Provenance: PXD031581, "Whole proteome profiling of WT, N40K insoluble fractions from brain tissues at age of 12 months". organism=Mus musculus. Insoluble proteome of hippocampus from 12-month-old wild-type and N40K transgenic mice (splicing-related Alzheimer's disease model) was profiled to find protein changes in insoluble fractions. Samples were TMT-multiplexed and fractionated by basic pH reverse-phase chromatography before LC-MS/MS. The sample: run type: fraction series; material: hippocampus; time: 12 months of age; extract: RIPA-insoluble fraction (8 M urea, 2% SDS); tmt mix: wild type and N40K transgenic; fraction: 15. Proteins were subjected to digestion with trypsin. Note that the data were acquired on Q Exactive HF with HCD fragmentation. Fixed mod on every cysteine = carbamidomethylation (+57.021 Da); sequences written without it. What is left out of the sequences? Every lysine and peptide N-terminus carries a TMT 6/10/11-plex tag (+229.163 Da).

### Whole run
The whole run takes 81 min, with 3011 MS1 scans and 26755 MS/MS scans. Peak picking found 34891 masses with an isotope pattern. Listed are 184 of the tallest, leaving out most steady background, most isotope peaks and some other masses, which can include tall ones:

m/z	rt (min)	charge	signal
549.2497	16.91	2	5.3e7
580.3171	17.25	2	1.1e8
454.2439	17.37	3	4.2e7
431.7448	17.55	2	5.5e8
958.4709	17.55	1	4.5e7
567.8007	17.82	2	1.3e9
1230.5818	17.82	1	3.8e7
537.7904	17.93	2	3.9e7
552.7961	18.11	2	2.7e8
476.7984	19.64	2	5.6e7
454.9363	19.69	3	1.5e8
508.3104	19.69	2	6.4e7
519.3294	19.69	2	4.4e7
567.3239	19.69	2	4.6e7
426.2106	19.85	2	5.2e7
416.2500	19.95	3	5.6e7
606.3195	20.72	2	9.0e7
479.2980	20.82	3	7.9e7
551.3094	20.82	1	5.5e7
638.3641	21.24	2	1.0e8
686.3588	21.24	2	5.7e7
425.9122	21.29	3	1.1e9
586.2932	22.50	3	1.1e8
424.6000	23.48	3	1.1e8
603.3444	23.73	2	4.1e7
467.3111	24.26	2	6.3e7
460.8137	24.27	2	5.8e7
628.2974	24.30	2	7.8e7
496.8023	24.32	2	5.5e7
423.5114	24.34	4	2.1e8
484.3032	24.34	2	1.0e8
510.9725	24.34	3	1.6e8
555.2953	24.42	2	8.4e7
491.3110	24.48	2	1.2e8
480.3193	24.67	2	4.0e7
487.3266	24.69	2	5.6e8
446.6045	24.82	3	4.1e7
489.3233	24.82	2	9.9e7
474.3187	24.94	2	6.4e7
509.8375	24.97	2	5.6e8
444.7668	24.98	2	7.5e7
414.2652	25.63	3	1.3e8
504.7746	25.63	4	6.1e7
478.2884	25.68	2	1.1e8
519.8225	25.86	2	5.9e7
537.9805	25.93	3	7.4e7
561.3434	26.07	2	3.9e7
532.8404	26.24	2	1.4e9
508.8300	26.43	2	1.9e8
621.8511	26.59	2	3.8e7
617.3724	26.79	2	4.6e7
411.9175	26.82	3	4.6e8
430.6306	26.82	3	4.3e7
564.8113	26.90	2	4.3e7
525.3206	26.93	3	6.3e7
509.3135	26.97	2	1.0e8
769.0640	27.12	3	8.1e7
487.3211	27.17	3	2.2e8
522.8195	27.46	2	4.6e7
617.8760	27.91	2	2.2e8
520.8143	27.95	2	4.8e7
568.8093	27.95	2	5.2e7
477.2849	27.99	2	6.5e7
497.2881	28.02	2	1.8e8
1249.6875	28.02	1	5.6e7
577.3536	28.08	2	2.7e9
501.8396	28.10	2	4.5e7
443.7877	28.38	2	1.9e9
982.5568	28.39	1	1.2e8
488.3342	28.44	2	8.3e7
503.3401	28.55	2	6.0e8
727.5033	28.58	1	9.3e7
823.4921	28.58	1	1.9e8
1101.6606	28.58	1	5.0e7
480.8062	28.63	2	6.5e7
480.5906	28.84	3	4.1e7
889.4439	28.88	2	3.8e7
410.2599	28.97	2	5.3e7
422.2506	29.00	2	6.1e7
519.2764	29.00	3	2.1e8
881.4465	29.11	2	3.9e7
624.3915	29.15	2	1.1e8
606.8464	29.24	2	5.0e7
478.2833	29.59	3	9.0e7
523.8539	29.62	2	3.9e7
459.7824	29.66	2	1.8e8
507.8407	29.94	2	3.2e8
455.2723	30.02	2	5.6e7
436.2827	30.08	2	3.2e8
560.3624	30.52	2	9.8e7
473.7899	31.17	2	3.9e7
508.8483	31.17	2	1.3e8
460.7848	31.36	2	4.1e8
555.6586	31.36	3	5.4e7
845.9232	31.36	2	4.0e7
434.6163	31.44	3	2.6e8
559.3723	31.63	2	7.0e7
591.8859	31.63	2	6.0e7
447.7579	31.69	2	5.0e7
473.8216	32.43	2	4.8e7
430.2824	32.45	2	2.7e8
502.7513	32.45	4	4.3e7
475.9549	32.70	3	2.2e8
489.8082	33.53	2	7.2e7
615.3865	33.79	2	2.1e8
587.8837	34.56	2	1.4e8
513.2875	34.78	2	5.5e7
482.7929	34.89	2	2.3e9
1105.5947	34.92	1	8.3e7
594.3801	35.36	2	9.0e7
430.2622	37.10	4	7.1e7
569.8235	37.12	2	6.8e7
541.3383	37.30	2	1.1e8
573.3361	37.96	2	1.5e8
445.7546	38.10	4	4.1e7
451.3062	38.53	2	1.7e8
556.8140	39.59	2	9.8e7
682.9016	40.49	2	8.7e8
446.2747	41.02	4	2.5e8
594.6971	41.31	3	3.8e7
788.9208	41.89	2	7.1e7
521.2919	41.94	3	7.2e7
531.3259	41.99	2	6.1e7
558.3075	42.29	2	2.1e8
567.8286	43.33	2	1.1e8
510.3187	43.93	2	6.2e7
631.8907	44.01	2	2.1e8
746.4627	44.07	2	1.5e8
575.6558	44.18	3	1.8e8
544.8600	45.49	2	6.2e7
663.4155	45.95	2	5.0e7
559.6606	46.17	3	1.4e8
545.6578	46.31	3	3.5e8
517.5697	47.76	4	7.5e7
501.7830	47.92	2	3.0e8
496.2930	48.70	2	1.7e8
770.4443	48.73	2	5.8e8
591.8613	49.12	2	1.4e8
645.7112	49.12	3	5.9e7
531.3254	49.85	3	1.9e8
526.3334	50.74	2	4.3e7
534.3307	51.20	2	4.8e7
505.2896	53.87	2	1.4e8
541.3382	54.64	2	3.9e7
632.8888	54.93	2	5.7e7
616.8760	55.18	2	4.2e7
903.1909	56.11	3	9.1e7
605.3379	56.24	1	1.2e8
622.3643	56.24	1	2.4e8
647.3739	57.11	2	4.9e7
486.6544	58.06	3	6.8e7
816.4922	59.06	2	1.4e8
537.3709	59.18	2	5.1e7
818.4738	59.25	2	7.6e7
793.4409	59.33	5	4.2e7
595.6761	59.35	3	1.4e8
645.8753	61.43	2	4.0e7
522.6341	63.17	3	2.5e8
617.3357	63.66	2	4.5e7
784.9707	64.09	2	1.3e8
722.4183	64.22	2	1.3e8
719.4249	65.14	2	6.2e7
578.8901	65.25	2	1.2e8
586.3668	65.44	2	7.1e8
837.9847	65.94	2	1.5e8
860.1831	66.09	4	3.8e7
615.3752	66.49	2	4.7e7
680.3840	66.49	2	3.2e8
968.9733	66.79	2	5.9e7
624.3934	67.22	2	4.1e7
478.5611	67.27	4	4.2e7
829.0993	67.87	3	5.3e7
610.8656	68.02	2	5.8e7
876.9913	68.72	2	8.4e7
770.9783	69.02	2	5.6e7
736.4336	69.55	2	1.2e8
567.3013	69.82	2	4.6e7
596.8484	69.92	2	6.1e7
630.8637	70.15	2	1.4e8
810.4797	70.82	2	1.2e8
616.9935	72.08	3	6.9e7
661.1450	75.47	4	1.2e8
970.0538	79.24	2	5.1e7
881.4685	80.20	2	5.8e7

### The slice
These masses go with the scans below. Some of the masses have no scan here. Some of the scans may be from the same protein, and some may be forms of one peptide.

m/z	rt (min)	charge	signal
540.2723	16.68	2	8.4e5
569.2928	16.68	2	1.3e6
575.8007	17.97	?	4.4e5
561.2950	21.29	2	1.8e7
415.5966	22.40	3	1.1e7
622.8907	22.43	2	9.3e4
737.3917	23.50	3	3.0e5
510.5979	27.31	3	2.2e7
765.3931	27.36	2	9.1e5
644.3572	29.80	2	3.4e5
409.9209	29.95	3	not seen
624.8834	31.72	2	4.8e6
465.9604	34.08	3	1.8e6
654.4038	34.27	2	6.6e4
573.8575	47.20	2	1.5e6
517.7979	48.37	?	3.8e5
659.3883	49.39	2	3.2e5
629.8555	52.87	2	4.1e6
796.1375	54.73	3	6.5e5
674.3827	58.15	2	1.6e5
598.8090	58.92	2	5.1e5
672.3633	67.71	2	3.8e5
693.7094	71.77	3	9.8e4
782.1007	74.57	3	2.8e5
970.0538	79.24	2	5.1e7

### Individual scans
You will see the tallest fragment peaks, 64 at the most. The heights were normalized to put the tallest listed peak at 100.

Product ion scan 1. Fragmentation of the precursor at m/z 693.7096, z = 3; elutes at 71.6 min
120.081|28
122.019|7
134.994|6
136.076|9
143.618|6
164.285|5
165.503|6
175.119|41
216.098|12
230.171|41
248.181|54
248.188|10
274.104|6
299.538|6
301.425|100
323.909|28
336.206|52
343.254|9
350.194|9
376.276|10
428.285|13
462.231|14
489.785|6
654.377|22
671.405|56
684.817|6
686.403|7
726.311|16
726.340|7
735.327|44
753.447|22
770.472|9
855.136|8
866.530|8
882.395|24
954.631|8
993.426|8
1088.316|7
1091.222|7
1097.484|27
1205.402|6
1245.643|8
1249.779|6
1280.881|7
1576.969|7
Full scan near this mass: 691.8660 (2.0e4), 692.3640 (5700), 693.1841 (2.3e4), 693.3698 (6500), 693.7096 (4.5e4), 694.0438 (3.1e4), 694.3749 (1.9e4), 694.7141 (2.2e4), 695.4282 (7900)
Fragment ions: 175.119 [y1 +R]; 462.231 [y4 +SAE]; 735.327 [y7 +SGE]; 882.395 [y8 +F]; 1097.484 [y10 +SQ]; 671.405 [b4]; 336.206 [b4(2+)]; 770.472 [b5 +V]; 993.426 [y9-17]; 654.377 [b4-17]; 753.447 [b5-17]; 866.530 [b6-17]; 216.098 [int SQ]; 274.104 [int SGE]; 120.081 [imm F]; 230.171 [tag ion]
Ranking:
  RIGDVLVSQFSGESAER (high, 90%)
Protein: A-kinase anchor protein 13 (Akap13, E9Q394)

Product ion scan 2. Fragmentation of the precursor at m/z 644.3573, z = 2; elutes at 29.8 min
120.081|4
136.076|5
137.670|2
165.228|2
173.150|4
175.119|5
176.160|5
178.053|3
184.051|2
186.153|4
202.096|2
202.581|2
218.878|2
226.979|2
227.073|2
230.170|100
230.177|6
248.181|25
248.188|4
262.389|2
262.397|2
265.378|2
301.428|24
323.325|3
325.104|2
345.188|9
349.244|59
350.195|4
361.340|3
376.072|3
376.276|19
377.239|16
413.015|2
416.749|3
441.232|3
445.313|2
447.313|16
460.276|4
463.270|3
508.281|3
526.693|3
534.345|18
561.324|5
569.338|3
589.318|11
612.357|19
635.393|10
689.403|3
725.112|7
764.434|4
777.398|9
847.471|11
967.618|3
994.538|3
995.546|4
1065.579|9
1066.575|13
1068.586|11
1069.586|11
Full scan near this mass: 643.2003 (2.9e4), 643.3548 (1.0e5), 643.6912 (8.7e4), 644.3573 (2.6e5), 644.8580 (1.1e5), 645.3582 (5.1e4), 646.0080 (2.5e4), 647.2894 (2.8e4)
Fragment ions: 376.276 [y1 +K]; 447.313 [y2 +A]; 534.345 [y3 +S]; 635.393 [y4 +T]; 764.434 [y5 +E]; 377.239 [b1 +F]; 847.471 [y6-64]; 460.276 [b2-64]; 589.318 [b3-64]; 777.398 [b5-64]; 349.244 [a1]; 612.357 [p-64(2+)]; 120.081 [imm F]; 230.170 [tag ion]
Ranking:
  FM[Oxidation]ETSAK (very high, 99%)
Protein: Ras-related protein Rab-8A (Rab8a, P55258) (or a close relative)

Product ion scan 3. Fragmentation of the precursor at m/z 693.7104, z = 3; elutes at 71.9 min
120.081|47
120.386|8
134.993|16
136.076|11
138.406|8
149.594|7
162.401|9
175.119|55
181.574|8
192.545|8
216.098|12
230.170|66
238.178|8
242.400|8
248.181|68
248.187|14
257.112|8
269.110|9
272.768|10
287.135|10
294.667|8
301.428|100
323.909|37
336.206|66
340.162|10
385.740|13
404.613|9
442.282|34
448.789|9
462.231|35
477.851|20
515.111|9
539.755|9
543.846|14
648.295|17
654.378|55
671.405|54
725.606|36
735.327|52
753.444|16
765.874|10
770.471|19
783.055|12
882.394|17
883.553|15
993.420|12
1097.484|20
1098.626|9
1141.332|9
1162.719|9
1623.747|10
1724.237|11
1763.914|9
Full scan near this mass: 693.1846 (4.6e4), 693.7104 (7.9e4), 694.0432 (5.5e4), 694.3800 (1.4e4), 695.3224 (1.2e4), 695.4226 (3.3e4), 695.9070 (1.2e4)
The same precursor as scan 1 and at about the same time. Recurring here: scan 1's b4, b4(2+), b5, y1, y4, y7, y8 and y10.
Fragment ions: 175.119 [y1 +R]; 462.231 [y4 +SAE]; 648.295 [y6 +GE]; 735.327 [y7 +S]; 882.394 [y8 +F]; 1097.484 [y10 +SQ]; 671.405 [b4]; 336.206 [b4(2+)]; 770.471 [b5 +V]; 385.740 [b5(2+)]; 883.553 [b6 +L]; 442.282 [b6(2+)]; 287.135 [y2-17]; 993.420 [y9-17]; 654.378 [b4-17]; 753.444 [b5-17]; 216.098 [int SQ]; 120.081 [imm F]; 230.170 [tag ion]
Ranking:
  RIGDVLVSQFSGESAER (very high, 99%)
Protein: A-kinase anchor protein 13 (Akap13, E9Q394)

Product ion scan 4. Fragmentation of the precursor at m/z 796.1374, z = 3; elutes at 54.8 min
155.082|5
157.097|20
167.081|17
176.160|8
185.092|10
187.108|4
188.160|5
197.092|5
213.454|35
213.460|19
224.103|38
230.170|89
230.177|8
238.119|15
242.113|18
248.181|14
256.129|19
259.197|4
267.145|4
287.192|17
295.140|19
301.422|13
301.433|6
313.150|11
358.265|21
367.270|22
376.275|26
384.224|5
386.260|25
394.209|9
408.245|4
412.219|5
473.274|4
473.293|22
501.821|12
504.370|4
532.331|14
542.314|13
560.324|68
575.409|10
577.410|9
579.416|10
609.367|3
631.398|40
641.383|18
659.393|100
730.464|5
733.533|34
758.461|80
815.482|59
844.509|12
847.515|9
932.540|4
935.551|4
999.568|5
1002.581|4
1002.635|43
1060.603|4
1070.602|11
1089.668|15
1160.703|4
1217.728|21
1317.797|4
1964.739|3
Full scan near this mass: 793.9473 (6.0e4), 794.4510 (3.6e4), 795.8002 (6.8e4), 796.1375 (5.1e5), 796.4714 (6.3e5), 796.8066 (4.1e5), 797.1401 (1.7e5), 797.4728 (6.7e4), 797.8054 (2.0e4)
Fragment ions: 376.275 [y1 +K]; 733.533 [y2 +K]; 367.270 [y2(2+)]; 1002.635 [y5 +PGD]; 501.821 [y5(2+)]; 1089.668 [y6 +S]; 1160.703 [y7 +A]; 1217.728 [y8 +G]; 609.367 [y8(2+)]; 287.192 [b1 +G]; 386.260 [b2 +V]; 473.293 [b3 +S]; 560.324 [b4 +S]; 659.393 [b5 +V]; 758.461 [b6 +V]; 815.482 [b7 +G]; 999.568 [b9 +PS]; 1070.602 [b10 +A]; 542.314 [b4-18]; 641.383 [b5-18]; 259.197 [a1]; 358.265 [a2]; 532.331 [a4]; 631.398 [a5]; 730.464 [a6]; 155.082 [int GP]; 157.097 [int VG]; 167.081 [int PS-18]; 185.092 [int PS]; 187.108 [int VS]; 224.103 [int GPS-18]; 238.119 [int PSA-18]; 242.113 [int GPS]; 256.129 [int PSA]; 313.150 [int GPSA]; 412.219 [int PSAVG]; 230.170 [tag ion]
Ranking:
  GVSSVVGPSAVGASPGDKK (very high, 99%)
Protein: DIS3-like exonuclease 2 (Dis3l2, Q8CI75)

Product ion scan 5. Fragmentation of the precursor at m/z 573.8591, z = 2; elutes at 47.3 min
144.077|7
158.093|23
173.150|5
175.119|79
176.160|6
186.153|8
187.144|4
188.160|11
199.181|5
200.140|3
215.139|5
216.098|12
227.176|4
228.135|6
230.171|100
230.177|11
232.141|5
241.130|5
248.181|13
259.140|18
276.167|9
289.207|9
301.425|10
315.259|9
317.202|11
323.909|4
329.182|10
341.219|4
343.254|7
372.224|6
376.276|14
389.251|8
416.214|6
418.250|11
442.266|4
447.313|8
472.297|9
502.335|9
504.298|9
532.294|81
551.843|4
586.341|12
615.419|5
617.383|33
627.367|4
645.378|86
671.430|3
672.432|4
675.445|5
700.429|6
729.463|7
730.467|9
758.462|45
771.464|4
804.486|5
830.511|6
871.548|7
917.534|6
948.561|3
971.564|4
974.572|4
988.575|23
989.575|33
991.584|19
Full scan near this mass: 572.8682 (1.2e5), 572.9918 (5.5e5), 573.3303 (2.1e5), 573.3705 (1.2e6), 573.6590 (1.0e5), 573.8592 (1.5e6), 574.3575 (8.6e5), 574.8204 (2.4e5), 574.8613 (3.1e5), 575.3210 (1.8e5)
Fragment ions: 175.119 [y1 +R]; 276.167 [y2 +T]; 389.251 [y3 +L]; 502.335 [y4 +L]; 615.419 [y5 +L]; 729.463 [y6 +N]; 830.511 [y7 +T]; 317.202 [b1 +S]; 418.250 [b2 +T]; 532.294 [b3 +N]; 645.378 [b4 +L]; 758.462 [b5 +L]; 871.548 [b6 +L]; 158.093 [y1-17]; 259.140 [y2-17]; 372.224 [y3-17]; 627.367 [b4-18]; 289.207 [a1]; 504.298 [a3]; 617.383 [a4]; 730.467 [a5]; 187.144 [int LT-28]; 199.181 [int LL-28]; 200.140 [int NL-28]; 215.139 [int LT]; 216.098 [int TN]; 227.176 [int LL]; 228.135 [int NL]; 329.182 [int TNL]; 341.219 [int NLL]; 442.266 [int TNLL]; 230.171 [tag ion]
Ranking:
  STNLLLTR (very high, 99%)
Protein: Exocyst complex component 6 (Exoc6, Q8R313) (or a close relative)

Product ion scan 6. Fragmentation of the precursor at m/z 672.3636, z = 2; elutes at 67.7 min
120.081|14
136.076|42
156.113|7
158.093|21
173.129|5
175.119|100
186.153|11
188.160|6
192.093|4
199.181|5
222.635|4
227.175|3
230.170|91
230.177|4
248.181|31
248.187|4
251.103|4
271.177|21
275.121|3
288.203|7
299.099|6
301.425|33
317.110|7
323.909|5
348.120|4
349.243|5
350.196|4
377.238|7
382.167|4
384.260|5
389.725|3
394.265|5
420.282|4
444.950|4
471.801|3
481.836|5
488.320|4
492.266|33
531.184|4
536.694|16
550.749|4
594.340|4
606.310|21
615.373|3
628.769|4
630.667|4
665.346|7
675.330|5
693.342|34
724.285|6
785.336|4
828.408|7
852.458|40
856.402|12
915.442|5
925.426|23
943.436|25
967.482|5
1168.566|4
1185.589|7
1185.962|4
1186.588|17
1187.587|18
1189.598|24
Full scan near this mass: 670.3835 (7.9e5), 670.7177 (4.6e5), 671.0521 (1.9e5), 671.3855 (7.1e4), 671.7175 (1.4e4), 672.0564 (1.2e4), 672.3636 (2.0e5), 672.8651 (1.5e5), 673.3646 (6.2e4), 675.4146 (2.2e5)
Fragment ions: 175.119 [y1 +R]; 288.203 [y2 +L]; 488.320 [y4 +SL]; 852.458 [y7 +NSY]; 967.482 [y8 +D]; 377.238 [b1 +F]; 492.266 [b2 +D]; 606.310 [b3 +N]; 693.342 [b4 +S]; 856.402 [b5 +Y]; 943.436 [b6 +S]; 158.093 [y1-17]; 271.177 [y2-17]; 384.260 [y3-17]; 675.330 [b4-18]; 925.426 [b6-18]; 349.243 [a1]; 665.346 [a4]; 828.408 [a5]; 915.442 [a6]; 199.181 [int LL-28]; 227.175 [int LL]; 251.103 [int SY]; 299.099 [int DNS-18]; 317.110 [int DNS]; 120.081 [imm F]; 136.076 [imm Y]; 230.170 [tag ion]
Ranking:
  FDNSYSLLR (very high, 99%)
Protein: Protein TMED8 (Tmed8, Q3UHI4)

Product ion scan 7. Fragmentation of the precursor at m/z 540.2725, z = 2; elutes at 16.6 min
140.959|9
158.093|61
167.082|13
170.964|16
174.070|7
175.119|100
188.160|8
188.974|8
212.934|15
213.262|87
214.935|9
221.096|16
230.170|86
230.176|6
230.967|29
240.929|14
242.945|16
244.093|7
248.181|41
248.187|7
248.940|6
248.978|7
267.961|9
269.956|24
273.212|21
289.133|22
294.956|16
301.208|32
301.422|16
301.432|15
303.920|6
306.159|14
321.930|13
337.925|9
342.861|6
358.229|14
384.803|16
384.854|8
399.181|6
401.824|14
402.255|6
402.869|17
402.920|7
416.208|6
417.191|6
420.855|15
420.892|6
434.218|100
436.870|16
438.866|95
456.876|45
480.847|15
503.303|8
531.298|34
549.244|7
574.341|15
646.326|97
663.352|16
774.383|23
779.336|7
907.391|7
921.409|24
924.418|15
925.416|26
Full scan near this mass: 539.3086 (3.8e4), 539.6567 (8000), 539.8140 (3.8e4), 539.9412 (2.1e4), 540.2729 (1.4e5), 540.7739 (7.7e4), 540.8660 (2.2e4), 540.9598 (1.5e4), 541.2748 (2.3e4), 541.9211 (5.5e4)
Fragment ions: 175.119 [y1 +R]; 306.159 [y2 +M]; 434.218 [y3 +Q]; 549.244 [y4 +D]; 779.336 [y6 +TE]; 301.208 [b1 +A]; 402.255 [b2 +T]; 531.298 [b3 +E]; 646.326 [b4 +D]; 774.383 [b5 +Q]; 158.093 [y1-17]; 289.133 [y2-17]; 416.208 [y3-18]; 417.191 [y3-17]; 273.212 [a1]; 503.303 [a3]; 230.170 [tag ion]
Ranking:
  ATEDQMR (very high, 99%)
Protein: Vacuolar protein sorting-associated protein 16 homolog (Vps16, Q920Q4)

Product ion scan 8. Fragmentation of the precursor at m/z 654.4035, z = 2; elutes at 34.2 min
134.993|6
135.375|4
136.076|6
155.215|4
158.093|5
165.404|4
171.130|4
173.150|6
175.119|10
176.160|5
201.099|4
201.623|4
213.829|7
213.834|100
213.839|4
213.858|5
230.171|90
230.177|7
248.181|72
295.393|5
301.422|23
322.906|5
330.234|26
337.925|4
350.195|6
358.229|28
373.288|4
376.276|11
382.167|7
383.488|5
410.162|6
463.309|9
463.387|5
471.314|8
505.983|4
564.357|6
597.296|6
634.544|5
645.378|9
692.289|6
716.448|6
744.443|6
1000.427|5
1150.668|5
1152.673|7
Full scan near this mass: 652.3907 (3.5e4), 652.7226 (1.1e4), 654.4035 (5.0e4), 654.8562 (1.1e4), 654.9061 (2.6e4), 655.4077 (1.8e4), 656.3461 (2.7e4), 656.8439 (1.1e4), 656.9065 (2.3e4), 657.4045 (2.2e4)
Fragment ions: 376.276 [y1 +K]; 463.309 [y2 +S]; 564.357 [y3 +T]; 358.229 [b1 +Q]; 471.314 [b2 +L]; 645.378 [b4 +SS]; 744.443 [b5 +V]; 330.234 [a1]; 716.448 [a5]; 230.171 [tag ion]
Ranking:
  QLSSVTSK (high, 90%)
Protein: Lysosomal cobalamin transporter ABCD4 (Abcd4, O89016)

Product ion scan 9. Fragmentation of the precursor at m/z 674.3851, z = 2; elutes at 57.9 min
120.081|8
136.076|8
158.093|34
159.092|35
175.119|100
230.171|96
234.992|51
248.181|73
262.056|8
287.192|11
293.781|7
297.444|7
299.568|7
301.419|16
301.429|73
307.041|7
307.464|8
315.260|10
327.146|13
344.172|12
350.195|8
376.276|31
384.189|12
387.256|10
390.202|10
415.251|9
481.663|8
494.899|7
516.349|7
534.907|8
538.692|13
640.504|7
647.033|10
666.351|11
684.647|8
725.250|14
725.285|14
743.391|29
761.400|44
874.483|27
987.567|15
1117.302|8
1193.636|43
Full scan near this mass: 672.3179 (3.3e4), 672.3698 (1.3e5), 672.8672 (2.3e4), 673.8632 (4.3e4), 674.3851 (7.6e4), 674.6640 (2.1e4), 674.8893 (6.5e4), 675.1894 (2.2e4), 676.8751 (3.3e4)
Fragment ions: 175.119 [y1 +R]; 287.192 [b1 +G]; 415.251 [b2 +Q]; 761.400 [b6]; 874.483 [b7 +L]; 987.567 [b8 +L]; 158.093 [y1-17]; 344.172 [y2-17]; 743.391 [b6-18]; 387.256 [a2]; 159.092 [imm W]; 230.171 [tag ion]
Ranking:
  GQTASSLLWR (very high, 99%)
Protein: A-kinase anchor protein 9 (Akap9, Q70FJ1)

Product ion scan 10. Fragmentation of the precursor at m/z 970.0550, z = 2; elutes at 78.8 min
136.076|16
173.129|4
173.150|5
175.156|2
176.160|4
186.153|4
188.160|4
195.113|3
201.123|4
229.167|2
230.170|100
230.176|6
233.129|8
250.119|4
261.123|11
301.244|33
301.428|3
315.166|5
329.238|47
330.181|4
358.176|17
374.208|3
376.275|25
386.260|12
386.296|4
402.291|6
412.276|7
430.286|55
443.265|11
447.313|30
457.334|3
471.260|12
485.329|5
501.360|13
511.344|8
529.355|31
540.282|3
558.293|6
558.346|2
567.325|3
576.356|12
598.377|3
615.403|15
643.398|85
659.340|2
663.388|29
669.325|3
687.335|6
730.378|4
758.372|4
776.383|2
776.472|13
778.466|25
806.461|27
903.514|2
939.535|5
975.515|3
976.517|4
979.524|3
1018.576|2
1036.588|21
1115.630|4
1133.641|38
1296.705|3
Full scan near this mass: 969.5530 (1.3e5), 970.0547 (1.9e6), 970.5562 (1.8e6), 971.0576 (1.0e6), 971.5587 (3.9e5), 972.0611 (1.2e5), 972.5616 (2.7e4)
Fragment ions: 376.275 [y1 +K]; 447.313 [y2 +A]; 576.356 [y3 +E]; 663.388 [y4 +S]; 776.472 [y5 +I]; 939.535 [y6 +Y]; 1036.588 [y7 +P]; 1133.641 [y8 +P]; 567.325 [y8(2+)]; 1296.705 [y9 +Y]; 329.238 [b1 +V]; 430.286 [b2 +T]; 529.355 [b3 +V]; 643.398 [b4 +N]; 806.461 [b5 +Y]; 903.514 [b6 +P]; 558.346 [y3-18]; 1018.576 [y7-18]; 1115.630 [y8-18]; 412.276 [b2-18]; 511.344 [b3-18]; 301.244 [a1]; 402.291 [a2]; 501.360 [a3]; 615.403 [a4]; 778.466 [a5]; 173.129 [int TV-28]; 195.113 [int PP]; 201.123 [int TV]; 233.129 [int YP-28]; 261.123 [int YP]; 315.166 [int TVN]; 358.176 [int YPP]; 374.208 [int PYI]; 471.260 [int PPYI]; 558.293 [int PPYIS]; 687.335 [int PPYISE]; 136.076 [imm Y]; 230.170 [tag ion]
Ranking:
  VTVNYPPYISEAK (very high, 99%)
Protein: Neurotrimin (Ntm, Q99PJ0)

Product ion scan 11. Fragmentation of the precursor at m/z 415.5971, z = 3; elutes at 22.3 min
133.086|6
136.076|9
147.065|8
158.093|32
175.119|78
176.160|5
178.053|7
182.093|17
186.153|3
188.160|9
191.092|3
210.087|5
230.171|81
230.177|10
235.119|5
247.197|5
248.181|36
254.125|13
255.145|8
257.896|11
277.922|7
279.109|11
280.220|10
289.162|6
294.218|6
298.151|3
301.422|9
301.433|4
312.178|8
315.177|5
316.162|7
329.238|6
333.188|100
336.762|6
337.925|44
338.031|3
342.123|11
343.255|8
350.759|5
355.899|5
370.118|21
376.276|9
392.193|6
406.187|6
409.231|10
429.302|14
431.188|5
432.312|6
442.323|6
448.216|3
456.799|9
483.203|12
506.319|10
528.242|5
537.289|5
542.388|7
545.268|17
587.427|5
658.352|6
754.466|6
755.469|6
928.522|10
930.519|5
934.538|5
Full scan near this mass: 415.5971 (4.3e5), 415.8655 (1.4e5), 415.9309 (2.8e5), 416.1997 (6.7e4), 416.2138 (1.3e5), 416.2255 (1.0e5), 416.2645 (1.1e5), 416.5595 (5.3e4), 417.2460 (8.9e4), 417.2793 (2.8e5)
Fragment ions: 175.119 [y1 +R]; 333.188 [y3 +GT]; 448.216 [y4 +D]; 545.268 [y5 +P]; 658.352 [y6 +L]; 587.427 [b1 +K]; 294.218 [b1(2+)]; 350.759 [b2(2+) +L]; 456.799 [b4(2+) +PD]; 158.093 [y1-17]; 315.177 [y3-18]; 316.162 [y3-17]; 431.188 [y4-17]; 528.242 [y5-17]; 230.171 [tag ion]
Ranking:
  KLPDGTR (very high, 98%)
Protein: Signal-induced proliferation-associated 1-like protein 2 (Sipa1l2, Q80TE4)

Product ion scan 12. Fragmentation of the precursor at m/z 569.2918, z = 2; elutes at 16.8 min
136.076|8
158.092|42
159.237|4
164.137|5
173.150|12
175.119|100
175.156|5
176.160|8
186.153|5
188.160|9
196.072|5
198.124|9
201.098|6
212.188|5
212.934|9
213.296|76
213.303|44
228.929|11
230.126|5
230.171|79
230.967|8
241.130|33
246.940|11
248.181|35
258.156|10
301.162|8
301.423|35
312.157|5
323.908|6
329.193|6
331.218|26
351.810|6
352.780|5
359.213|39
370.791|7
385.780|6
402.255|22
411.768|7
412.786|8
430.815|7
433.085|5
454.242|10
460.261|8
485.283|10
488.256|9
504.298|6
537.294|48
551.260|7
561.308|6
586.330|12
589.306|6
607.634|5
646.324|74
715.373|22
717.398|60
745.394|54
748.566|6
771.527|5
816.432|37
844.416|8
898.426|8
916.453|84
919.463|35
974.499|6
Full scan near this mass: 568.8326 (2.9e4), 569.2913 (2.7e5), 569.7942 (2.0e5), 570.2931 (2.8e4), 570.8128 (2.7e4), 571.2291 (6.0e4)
Fragment ions: 175.119 [y1 +R]; 359.213 [b1 +E]; 488.256 [b2 +E]; 589.306 [b3 +T]; 646.324 [b4 +G]; 745.394 [b5 +V]; 816.432 [b6 +A]; 158.092 [y1-17]; 258.156 [y2-64]; 329.193 [y3-64]; 485.283 [y5-64]; 586.330 [y6-64]; 715.373 [y7-64]; 331.218 [a1]; 460.261 [a2]; 561.308 [a3]; 717.398 [a5]; 537.294 [p-64(2+)]; 230.171 [tag ion]
Ranking:
  EETGVAM[Oxidation]R (very high, 99%)
Protein: Protein-glutamine gamma-glutamyltransferase 2 (Tgm2, P21981)

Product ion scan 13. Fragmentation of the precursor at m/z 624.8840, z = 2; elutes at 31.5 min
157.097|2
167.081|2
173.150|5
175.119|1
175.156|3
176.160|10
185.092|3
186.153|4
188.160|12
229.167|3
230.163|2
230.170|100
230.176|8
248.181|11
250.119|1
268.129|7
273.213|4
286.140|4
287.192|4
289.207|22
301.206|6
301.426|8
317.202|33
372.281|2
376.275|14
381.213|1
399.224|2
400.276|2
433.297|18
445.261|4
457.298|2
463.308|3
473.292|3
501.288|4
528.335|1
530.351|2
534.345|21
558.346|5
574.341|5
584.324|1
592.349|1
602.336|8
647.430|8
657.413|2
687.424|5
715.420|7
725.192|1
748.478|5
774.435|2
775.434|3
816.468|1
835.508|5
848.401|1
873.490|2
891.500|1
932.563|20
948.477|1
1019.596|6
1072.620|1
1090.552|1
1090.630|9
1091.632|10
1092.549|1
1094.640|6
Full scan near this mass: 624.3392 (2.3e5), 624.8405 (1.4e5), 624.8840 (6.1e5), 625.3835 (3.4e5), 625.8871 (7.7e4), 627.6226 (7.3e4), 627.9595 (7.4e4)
Fragment ions: 376.275 [y1 +K]; 433.297 [y2 +G]; 534.345 [y3 +T]; 647.430 [y4 +L]; 748.478 [y5 +T]; 835.508 [y6 +S]; 932.563 [y7 +P]; 317.202 [b1 +S]; 501.288 [b3 +PS]; 602.336 [b4 +T]; 715.420 [b5 +L]; 816.468 [b6 +T]; 873.490 [b7 +G]; 584.324 [b4-18]; 289.207 [a1]; 473.292 [a3]; 574.341 [a4]; 687.424 [a5]; 268.129 [int PST-18]; 286.140 [int PST]; 399.224 [int PSTL]; 230.170 [tag ion]
Ranking:
  SPSTLTGK (very high, 99%)
Protein: Signal-induced proliferation-associated 1-like protein 2 (Sipa1l2, Q80TE4)

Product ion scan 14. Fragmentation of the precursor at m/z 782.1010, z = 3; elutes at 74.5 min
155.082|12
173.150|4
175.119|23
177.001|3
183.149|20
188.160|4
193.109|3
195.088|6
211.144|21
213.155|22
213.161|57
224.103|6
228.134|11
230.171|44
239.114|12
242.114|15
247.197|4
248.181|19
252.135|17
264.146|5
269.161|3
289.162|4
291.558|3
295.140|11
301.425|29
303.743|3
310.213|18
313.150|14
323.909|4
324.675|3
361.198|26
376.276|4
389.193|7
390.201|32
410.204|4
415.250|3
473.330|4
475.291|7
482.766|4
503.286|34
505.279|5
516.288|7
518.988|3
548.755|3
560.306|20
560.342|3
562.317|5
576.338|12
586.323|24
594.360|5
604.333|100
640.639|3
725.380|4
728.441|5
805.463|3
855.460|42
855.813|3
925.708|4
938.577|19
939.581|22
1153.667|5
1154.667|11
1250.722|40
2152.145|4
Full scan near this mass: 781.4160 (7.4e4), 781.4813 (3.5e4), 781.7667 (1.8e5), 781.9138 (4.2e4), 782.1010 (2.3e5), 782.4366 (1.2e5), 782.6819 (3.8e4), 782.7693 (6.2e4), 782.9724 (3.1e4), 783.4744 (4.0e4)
Fragment ions: 175.119 [y1 +R]; 289.162 [y2 +N]; 516.288 [y4 +NI]; 728.441 [y6 +VI]; 938.577 [y8 +PI]; 1153.667 [y11 +GSA]; 1250.722 [y12 +P]; 390.201 [b1 +C]; 503.286 [b2 +L]; 604.333 [b3 +T]; 855.460 [b6 +PPG]; 586.323 [b3-18]; 2152.145 [b19-17]; 475.291 [a2]; 576.338 [a3]; 155.082 [int PG]; 183.149 [int PI-28]; 195.088 [int GH]; 211.144 [int PI]; 213.161 [int IV]; 224.103 [int PGS-18]; 228.134 [int IN]; 239.114 [int HT]; 242.114 [int PGS]; 252.135 [int PPG]; 310.213 [int PIV]; 313.150 [int PGSA]; 389.193 [int PPGH]; 410.204 [int PGSAP]; 230.171 [tag ion]; 939.581 [y8 iso1]; 1154.667 [y11 iso1]
Ranking:
  CLTPPGHTPGSAPIVININR picked at isotope +1 (very high, 99%)
Protein: Plexin-A1 (Plxna1, P70206)

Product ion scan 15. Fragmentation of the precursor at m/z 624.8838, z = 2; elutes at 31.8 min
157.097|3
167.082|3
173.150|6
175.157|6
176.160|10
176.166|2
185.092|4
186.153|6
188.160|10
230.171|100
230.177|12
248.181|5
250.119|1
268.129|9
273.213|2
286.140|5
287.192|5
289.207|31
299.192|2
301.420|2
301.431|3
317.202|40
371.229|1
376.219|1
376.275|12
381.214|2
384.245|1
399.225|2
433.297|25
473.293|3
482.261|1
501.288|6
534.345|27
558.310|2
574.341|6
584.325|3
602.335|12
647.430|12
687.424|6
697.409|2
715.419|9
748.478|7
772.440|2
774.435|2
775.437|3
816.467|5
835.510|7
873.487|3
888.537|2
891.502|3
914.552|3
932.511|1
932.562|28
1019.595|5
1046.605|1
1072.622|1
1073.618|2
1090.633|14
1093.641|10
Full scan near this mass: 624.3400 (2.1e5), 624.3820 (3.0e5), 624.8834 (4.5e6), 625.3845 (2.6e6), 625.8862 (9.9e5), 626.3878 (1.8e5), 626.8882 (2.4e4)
Same precursor as scan 13 and at about the same time. Recurring here: scan 13's b7, y1, y2, y3, y4, y5, y6 and y7.
Fragment ions: 376.275 [y1 +K]; 433.297 [y2 +G]; 534.345 [y3 +T]; 647.430 [y4 +L]; 748.478 [y5 +T]; 835.510 [y6 +S]; 932.562 [y7 +P]; 317.202 [b1 +S]; 501.288 [b3 +PS]; 602.335 [b4 +T]; 715.419 [b5 +L]; 816.467 [b6 +T]; 873.487 [b7 +G]; 914.552 [y7-18]; 584.325 [b4-18]; 697.409 [b5-18]; 289.207 [a1]; 473.293 [a3]; 574.341 [a4]; 687.424 [a5]; 157.097 [int PS-28]; 167.082 [int PS-18]; 185.092 [int PS]; 268.129 [int PST-18]; 286.140 [int PST]; 399.225 [int PSTL]; 230.171 [tag ion]
Ranking:
  SPSTLTGK (very high, 99%)
Protein: Signal-induced proliferation-associated 1-like protein 2 (Sipa1l2, Q80TE4)

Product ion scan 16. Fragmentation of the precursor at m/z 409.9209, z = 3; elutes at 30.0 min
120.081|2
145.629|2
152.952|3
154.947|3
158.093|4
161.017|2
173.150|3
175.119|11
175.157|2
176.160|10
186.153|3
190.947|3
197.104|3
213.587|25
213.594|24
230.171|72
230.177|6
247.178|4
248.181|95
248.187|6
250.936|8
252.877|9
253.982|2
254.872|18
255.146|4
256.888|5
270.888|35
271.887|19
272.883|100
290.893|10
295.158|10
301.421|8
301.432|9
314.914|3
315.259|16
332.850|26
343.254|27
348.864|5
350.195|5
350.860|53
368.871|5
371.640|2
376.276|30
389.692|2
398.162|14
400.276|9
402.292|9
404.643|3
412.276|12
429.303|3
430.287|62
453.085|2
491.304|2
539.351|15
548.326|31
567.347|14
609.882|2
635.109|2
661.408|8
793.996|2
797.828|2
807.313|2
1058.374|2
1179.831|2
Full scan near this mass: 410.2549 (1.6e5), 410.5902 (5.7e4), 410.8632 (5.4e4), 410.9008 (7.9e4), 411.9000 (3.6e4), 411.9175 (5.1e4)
Fragment ions: 376.276 [y1 +K]; 491.304 [y2 +D]; 548.326 [y3 +G]; 661.408 [y4 +I]; 343.254 [b1 +L]; 430.287 [b2 +S]; 567.347 [b3 +H]; 412.276 [b2-18]; 315.259 [a1]; 402.292 [a2]; 539.351 [a3]; 230.171 [tag ion]
Ranking:
  LSHIGDK (low, 60%)
  LSHLGDK (low, 40%)
Leucine and isoleucine cannot be told apart here.
Protein: Signal-induced proliferation-associated 1-like protein 2 (Sipa1l2, Q80TE4) (or a close relative)

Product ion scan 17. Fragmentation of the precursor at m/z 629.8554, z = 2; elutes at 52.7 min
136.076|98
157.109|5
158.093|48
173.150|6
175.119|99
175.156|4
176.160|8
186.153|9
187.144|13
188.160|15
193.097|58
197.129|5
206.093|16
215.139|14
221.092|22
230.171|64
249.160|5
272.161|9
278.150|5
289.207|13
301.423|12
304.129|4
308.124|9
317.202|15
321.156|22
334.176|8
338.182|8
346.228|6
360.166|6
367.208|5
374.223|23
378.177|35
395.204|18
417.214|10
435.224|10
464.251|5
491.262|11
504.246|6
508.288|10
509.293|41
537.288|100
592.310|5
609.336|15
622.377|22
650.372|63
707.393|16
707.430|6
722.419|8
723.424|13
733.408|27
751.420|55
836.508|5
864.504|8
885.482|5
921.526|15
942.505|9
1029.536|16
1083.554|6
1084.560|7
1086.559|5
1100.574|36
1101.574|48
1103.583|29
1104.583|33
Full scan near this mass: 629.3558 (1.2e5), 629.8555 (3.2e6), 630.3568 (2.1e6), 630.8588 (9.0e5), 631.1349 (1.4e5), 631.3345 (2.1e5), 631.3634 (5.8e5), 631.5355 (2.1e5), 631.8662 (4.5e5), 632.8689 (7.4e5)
Fragment ions: 175.119 [y1 +R]; 338.182 [y2 +Y]; 395.204 [y3 +G]; 508.288 [y4 +I]; 609.336 [y5 +T]; 722.419 [y6 +I]; 885.482 [y7 +Y]; 942.505 [y8 +G]; 317.202 [b1 +S]; 374.223 [b2 +G]; 537.288 [b3 +Y]; 650.372 [b4 +I]; 751.420 [b5 +T]; 864.504 [b6 +I]; 921.526 [b7 +G]; 157.109 [y1-18]; 158.093 [y1-17]; 321.156 [y2-17]; 378.177 [y3-17]; 491.262 [y4-17]; 592.310 [y5-17]; 733.408 [b5-18]; 289.207 [a1]; 346.228 [a2]; 509.293 [a3]; 622.377 [a4]; 723.424 [a5]; 836.508 [a6]; 187.144 [int IT-28]; 193.097 [int GY-28]; 197.129 [int IT-18]; 215.139 [int IT]; 221.092 [int GY]; 272.161 [int TIG]; 334.176 [int GYI]; 435.224 [int GYIT]; 136.076 [imm Y]; 230.171 [tag ion]
Ranking:
  SGYITIGYR (very high, 99%)
Protein: BTB/POZ domain-containing protein KCTD12 (Kctd12, Q6WVG3)

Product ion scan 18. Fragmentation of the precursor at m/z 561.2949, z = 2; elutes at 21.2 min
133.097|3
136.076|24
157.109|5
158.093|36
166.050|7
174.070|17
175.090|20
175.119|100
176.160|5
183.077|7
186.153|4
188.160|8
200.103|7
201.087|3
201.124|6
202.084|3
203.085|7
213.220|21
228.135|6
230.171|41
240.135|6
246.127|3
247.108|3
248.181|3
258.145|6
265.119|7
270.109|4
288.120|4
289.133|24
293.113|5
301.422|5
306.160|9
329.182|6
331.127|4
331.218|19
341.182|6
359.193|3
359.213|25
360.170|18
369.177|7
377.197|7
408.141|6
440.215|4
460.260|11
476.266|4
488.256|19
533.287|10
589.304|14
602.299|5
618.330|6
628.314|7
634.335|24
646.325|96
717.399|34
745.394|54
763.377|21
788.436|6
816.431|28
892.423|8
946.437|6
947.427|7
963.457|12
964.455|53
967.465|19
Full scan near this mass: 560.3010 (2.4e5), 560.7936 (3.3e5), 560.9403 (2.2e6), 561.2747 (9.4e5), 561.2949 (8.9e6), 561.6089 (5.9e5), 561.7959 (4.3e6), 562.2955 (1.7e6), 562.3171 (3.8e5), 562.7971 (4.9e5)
Against scan 12, this peptide measures about 15.99 Da lighter. The peaks in common include that scan's b1, b2, b3, b4, b5, b6 and y1.
Fragment ions: 175.119 [y1 +R]; 306.160 [y2 +M]; 377.197 [y3 +A]; 476.266 [y4 +V]; 533.287 [y5 +G]; 634.335 [y6 +T]; 763.377 [y7 +E]; 359.213 [b1 +E]; 488.256 [b2 +E]; 589.304 [b3 +T]; 646.325 [b4 +G]; 745.394 [b5 +V]; 816.431 [b6 +A]; 157.109 [y1-18]; 158.093 [y1-17]; 289.133 [y2-17]; 360.170 [y3-17]; 628.314 [b4-18]; 331.218 [a1]; 460.260 [a2]; 618.330 [a4]; 717.399 [a5]; 788.436 [a6]; 175.090 [int AM-28]; 203.085 [int AM]; 228.135 [int GVA]; 240.135 [int TGV-18]; 258.145 [int TGV]; 270.109 [int ETG-18]; 288.120 [int ETG]; 329.182 [int TGVA]; 230.171 [tag ion]
Ranking:
  EETGVAMR (very high, 99%)
Protein: Protein-glutamine gamma-glutamyltransferase 2 (Tgm2, P21981)

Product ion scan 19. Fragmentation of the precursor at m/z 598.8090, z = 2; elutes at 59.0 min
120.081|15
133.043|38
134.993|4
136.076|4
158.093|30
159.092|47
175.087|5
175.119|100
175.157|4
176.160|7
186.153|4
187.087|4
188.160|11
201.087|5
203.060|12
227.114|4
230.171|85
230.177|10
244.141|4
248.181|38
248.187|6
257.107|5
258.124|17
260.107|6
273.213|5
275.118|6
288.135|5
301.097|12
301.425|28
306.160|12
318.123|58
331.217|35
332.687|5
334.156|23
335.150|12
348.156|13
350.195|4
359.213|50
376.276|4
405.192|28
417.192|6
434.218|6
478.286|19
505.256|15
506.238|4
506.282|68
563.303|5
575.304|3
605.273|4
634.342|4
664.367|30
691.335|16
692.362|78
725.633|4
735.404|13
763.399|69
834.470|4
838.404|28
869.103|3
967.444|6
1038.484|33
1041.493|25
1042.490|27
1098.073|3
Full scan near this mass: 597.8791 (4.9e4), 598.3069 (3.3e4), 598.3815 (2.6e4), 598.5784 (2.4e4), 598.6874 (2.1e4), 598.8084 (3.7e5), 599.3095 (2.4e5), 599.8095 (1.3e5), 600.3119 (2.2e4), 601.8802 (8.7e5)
Fragment ions: 175.119 [y1 +R]; 335.150 [y2 +C]; 434.218 [y3 +V]; 505.256 [y4 +A]; 691.335 [y5 +W]; 838.404 [y6 +F]; 359.213 [b1 +E]; 506.282 [b2 +F]; 692.362 [b3 +W]; 763.399 [b4 +A]; 158.093 [y1-17]; 318.123 [y2-17]; 417.192 [y3-17]; 331.217 [a1]; 478.286 [a2]; 664.367 [a3]; 735.404 [a4]; 258.124 [int WA]; 260.107 [int VC]; 306.160 [int FW-28]; 334.156 [int FW]; 405.192 [int FWA]; 120.081 [imm F]; 133.043 [imm C(cam)]; 159.092 [imm W]; 230.171 [tag ion]
Ranking:
  EFWAVCR (very high, 99%)
Protein: E3 ubiquitin-protein ligase NEURL1 (Neurl1, Q923S6)

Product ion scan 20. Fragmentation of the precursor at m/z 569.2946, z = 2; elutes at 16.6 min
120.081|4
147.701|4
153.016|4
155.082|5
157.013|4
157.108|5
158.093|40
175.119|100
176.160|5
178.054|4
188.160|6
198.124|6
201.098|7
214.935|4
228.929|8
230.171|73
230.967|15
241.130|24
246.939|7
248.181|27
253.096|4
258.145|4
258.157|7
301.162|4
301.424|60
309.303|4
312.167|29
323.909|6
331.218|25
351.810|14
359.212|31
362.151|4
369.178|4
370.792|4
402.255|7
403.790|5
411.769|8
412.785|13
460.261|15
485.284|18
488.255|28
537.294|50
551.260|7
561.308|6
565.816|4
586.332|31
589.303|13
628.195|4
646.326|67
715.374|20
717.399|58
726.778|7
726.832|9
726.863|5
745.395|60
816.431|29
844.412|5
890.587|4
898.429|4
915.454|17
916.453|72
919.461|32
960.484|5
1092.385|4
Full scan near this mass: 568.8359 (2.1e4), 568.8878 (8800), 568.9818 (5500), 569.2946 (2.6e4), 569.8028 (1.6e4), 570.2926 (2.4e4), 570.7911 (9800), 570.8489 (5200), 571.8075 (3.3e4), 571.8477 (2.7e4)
The same precursor as scan 12 and at about the same time. The peaks in common include that scan's b1, b2, b3, b4, b5, b6 and y1.
Fragment ions: 175.119 [y1 +R]; 359.212 [b1 +E]; 488.255 [b2 +E]; 589.303 [b3 +T]; 646.326 [b4 +G]; 745.395 [b5 +V]; 816.431 [b6 +A]; 157.108 [y1-18]; 158.093 [y1-17]; 258.157 [y2-64]; 485.284 [y5-64]; 586.332 [y6-64]; 715.374 [y7-64]; 331.218 [a1]; 460.261 [a2]; 561.308 [a3]; 717.399 [a5]; 537.294 [p-64(2+)]; 258.145 [int TGV]; 230.171 [tag ion]
Ranking:
  EETGVAM[Oxidation]R (very high, 99%)
Protein: Protein-glutamine gamma-glutamyltransferase 2 (Tgm2, P21981)

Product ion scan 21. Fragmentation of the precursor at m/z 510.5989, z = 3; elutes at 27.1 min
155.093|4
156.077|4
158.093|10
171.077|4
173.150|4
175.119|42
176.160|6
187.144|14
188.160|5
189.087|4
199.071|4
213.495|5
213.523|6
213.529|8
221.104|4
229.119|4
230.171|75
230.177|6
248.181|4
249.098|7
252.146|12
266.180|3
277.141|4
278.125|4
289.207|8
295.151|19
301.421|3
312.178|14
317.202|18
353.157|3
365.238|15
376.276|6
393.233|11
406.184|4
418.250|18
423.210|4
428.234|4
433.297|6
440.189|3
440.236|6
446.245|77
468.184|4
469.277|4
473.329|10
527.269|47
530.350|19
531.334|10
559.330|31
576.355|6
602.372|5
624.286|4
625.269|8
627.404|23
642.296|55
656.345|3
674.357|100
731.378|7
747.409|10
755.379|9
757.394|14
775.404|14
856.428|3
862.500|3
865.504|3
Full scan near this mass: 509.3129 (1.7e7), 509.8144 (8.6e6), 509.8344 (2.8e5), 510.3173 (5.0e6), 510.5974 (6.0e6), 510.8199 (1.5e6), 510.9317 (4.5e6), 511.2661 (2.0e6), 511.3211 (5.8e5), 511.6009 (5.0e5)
Fragment ions: 175.119 [y1 +R]; 312.178 [y2 +H]; 440.236 [y3 +Q]; 527.269 [y4 +S]; 642.296 [y5 +D]; 755.379 [y6 +I]; 856.428 [y7 +T]; 317.202 [b1 +S]; 446.245 [b2 +E]; 559.330 [b3 +L]; 674.357 [b4 +D]; 775.404 [b5 +T]; 158.093 [y1-17]; 295.151 [y2-17]; 423.210 [y3-17]; 624.286 [y5-18]; 625.269 [y5-17]; 428.234 [b2-18]; 656.345 [b4-18]; 757.394 [b5-18]; 289.207 [a1]; 418.250 [a2]; 531.334 [a3]; 747.409 [a5]; 229.119 [int LD]; 353.157 [int SQH]; 468.184 [int DSQH]; 230.171 [tag ion]
Ranking:
  SELDTIDSQHR (very high, 99%)
Protein: Excitatory amino acid transporter 2 (Slc1a2, P43006)

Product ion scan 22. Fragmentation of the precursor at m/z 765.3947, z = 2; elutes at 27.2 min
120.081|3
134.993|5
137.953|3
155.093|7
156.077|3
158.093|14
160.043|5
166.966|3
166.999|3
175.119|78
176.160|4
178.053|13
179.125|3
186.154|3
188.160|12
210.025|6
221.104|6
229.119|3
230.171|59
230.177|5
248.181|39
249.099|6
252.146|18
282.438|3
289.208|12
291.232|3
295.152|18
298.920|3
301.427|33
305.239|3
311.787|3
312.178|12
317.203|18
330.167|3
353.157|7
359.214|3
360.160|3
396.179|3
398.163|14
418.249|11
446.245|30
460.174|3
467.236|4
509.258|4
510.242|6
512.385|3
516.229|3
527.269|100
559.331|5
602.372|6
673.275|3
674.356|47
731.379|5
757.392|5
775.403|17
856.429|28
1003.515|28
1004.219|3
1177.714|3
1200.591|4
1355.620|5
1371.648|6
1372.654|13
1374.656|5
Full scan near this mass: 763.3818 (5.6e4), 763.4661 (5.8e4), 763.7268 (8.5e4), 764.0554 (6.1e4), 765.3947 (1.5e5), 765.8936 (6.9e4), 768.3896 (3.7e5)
The same neutral mass as scan 21, at another charge and at about the same time. Recurring here: that scan's b2, b3, b4, b5, y1, y2, y4 and y7.
Fragment ions: 175.119 [y1 +R]; 312.178 [y2 +H]; 527.269 [y4 +SQ]; 856.429 [y7 +TID]; 317.203 [b1 +S]; 446.245 [b2 +E]; 559.331 [b3 +L]; 674.356 [b4 +D]; 775.403 [b5 +T]; 1003.515 [b7 +ID]; 158.093 [y1-17]; 295.152 [y2-17]; 509.258 [y4-18]; 510.242 [y4-17]; 757.392 [b5-18]; 1200.591 [b9-18]; 289.208 [a1]; 418.249 [a2]; 229.119 [int LD]; 330.167 [int LDT]; 353.157 [int SQH]; 230.171 [tag ion]
Ranking:
  SELDTIDSQHR (very high, 99%)
Protein: Excitatory amino acid transporter 2 (Slc1a2, P43006)

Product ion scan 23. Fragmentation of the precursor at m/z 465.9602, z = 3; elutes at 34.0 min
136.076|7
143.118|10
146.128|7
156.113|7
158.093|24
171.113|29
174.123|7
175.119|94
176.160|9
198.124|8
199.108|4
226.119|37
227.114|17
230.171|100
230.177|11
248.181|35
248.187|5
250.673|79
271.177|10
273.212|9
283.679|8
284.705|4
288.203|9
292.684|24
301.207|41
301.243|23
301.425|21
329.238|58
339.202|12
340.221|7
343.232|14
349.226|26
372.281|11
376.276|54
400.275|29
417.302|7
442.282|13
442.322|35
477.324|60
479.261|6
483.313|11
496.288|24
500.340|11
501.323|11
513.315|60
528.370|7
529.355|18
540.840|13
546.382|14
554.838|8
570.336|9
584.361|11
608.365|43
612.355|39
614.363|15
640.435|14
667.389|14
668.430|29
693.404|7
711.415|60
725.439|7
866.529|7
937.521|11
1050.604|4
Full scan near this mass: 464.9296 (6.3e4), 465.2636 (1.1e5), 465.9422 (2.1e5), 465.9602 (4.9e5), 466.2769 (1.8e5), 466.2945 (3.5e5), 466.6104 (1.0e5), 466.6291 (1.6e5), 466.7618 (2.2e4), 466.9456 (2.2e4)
Fragment ions: 175.119 [y1 +R]; 288.203 [y2 +L]; 513.315 [y4 +PQ]; 614.363 [y5 +T]; 711.415 [y6 +P]; 329.238 [b1 +V]; 442.322 [b2 +L]; 529.355 [b3 +S]; 343.232 [b4(2+) +R]; 442.282 [b6(2+) +PT]; 554.838 [b8(2+) +PQ]; 158.093 [y1-17]; 271.177 [y2-17]; 496.288 [y4-17]; 693.404 [y6-18]; 937.521 [y8-17]; 1050.604 [y9-17]; 668.430 [b4-17]; 866.529 [b6-17]; 301.243 [a1]; 339.202 [int PQL]; 230.171 [tag ion]
Ranking:
  VLSRPTPQLR (very high, 99%)
Protein: RAS guanyl-releasing protein 1 (Rasgrp1, Q9Z1S3)

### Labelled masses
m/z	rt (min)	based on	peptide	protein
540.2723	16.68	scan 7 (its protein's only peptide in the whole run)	ATEDQMR	Vps16 (rests on one peptide)
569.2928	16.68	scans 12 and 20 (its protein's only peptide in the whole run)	EETGVAM[Oxidation]R	Tgm2 (rests on one peptide)
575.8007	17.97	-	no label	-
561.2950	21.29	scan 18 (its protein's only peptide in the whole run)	EETGVAMR	Tgm2 (rests on one peptide)
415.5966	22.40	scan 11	KLPDGTR	Sipa1l2
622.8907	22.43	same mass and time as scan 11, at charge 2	KLPDGTR	Sipa1l2
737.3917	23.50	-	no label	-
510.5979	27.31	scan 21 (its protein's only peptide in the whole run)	SELDTIDSQHR	Slc1a2 (rests on one peptide)
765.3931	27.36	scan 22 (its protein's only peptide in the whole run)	SELDTIDSQHR	Slc1a2 (rests on one peptide)
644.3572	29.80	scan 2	FM[Oxidation]ETSAK	Rab8a (or a close relative)
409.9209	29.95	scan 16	LSHIGDK (I or L uncertain)	Sipa1l2 (or a close relative)
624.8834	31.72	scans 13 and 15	SPSTLTGK	Sipa1l2
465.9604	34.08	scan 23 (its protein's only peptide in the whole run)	VLSRPTPQLR	Rasgrp1 (rests on one peptide)
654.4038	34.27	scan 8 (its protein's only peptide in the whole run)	QLSSVTSK	Abcd4 (rests on one peptide)
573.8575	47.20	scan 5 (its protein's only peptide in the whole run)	STNLLLTR	Exoc6 (or a close relative) (rests on one peptide)
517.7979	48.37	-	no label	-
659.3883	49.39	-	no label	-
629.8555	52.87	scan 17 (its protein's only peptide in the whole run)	SGYITIGYR	Kctd12 (rests on one peptide)
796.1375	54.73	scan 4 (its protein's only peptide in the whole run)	GVSSVVGPSAVGASPGDKK	Dis3l2 (rests on one peptide)
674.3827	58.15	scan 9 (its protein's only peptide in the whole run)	GQTASSLLWR	Akap9 (rests on one peptide)
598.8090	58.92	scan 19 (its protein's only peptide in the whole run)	EFWAVCR	Neurl1 (rests on one peptide)
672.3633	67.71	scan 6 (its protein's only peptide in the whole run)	FDNSYSLLR	Tmed8 (rests on one peptide)
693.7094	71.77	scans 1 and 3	RIGDVLVSQFSGESAER	Akap13
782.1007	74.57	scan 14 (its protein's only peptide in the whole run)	CLTPPGHTPGSAPIVININR picked at isotope +1	Plxna1 (rests on one peptide)
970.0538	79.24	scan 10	VTVNYPPYISEAK	Ntm

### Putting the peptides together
- Scans 11, 13, 15 and 16: 3 peptides of Signal-induced proliferation-associated 1-like protein 2 (Sipa1l2, Q80TE4). These scans cover residues 1113-1119, 1213-1219 and 1650-1657 of its 1722 residues. 1 of the peptides could also come from a close relative.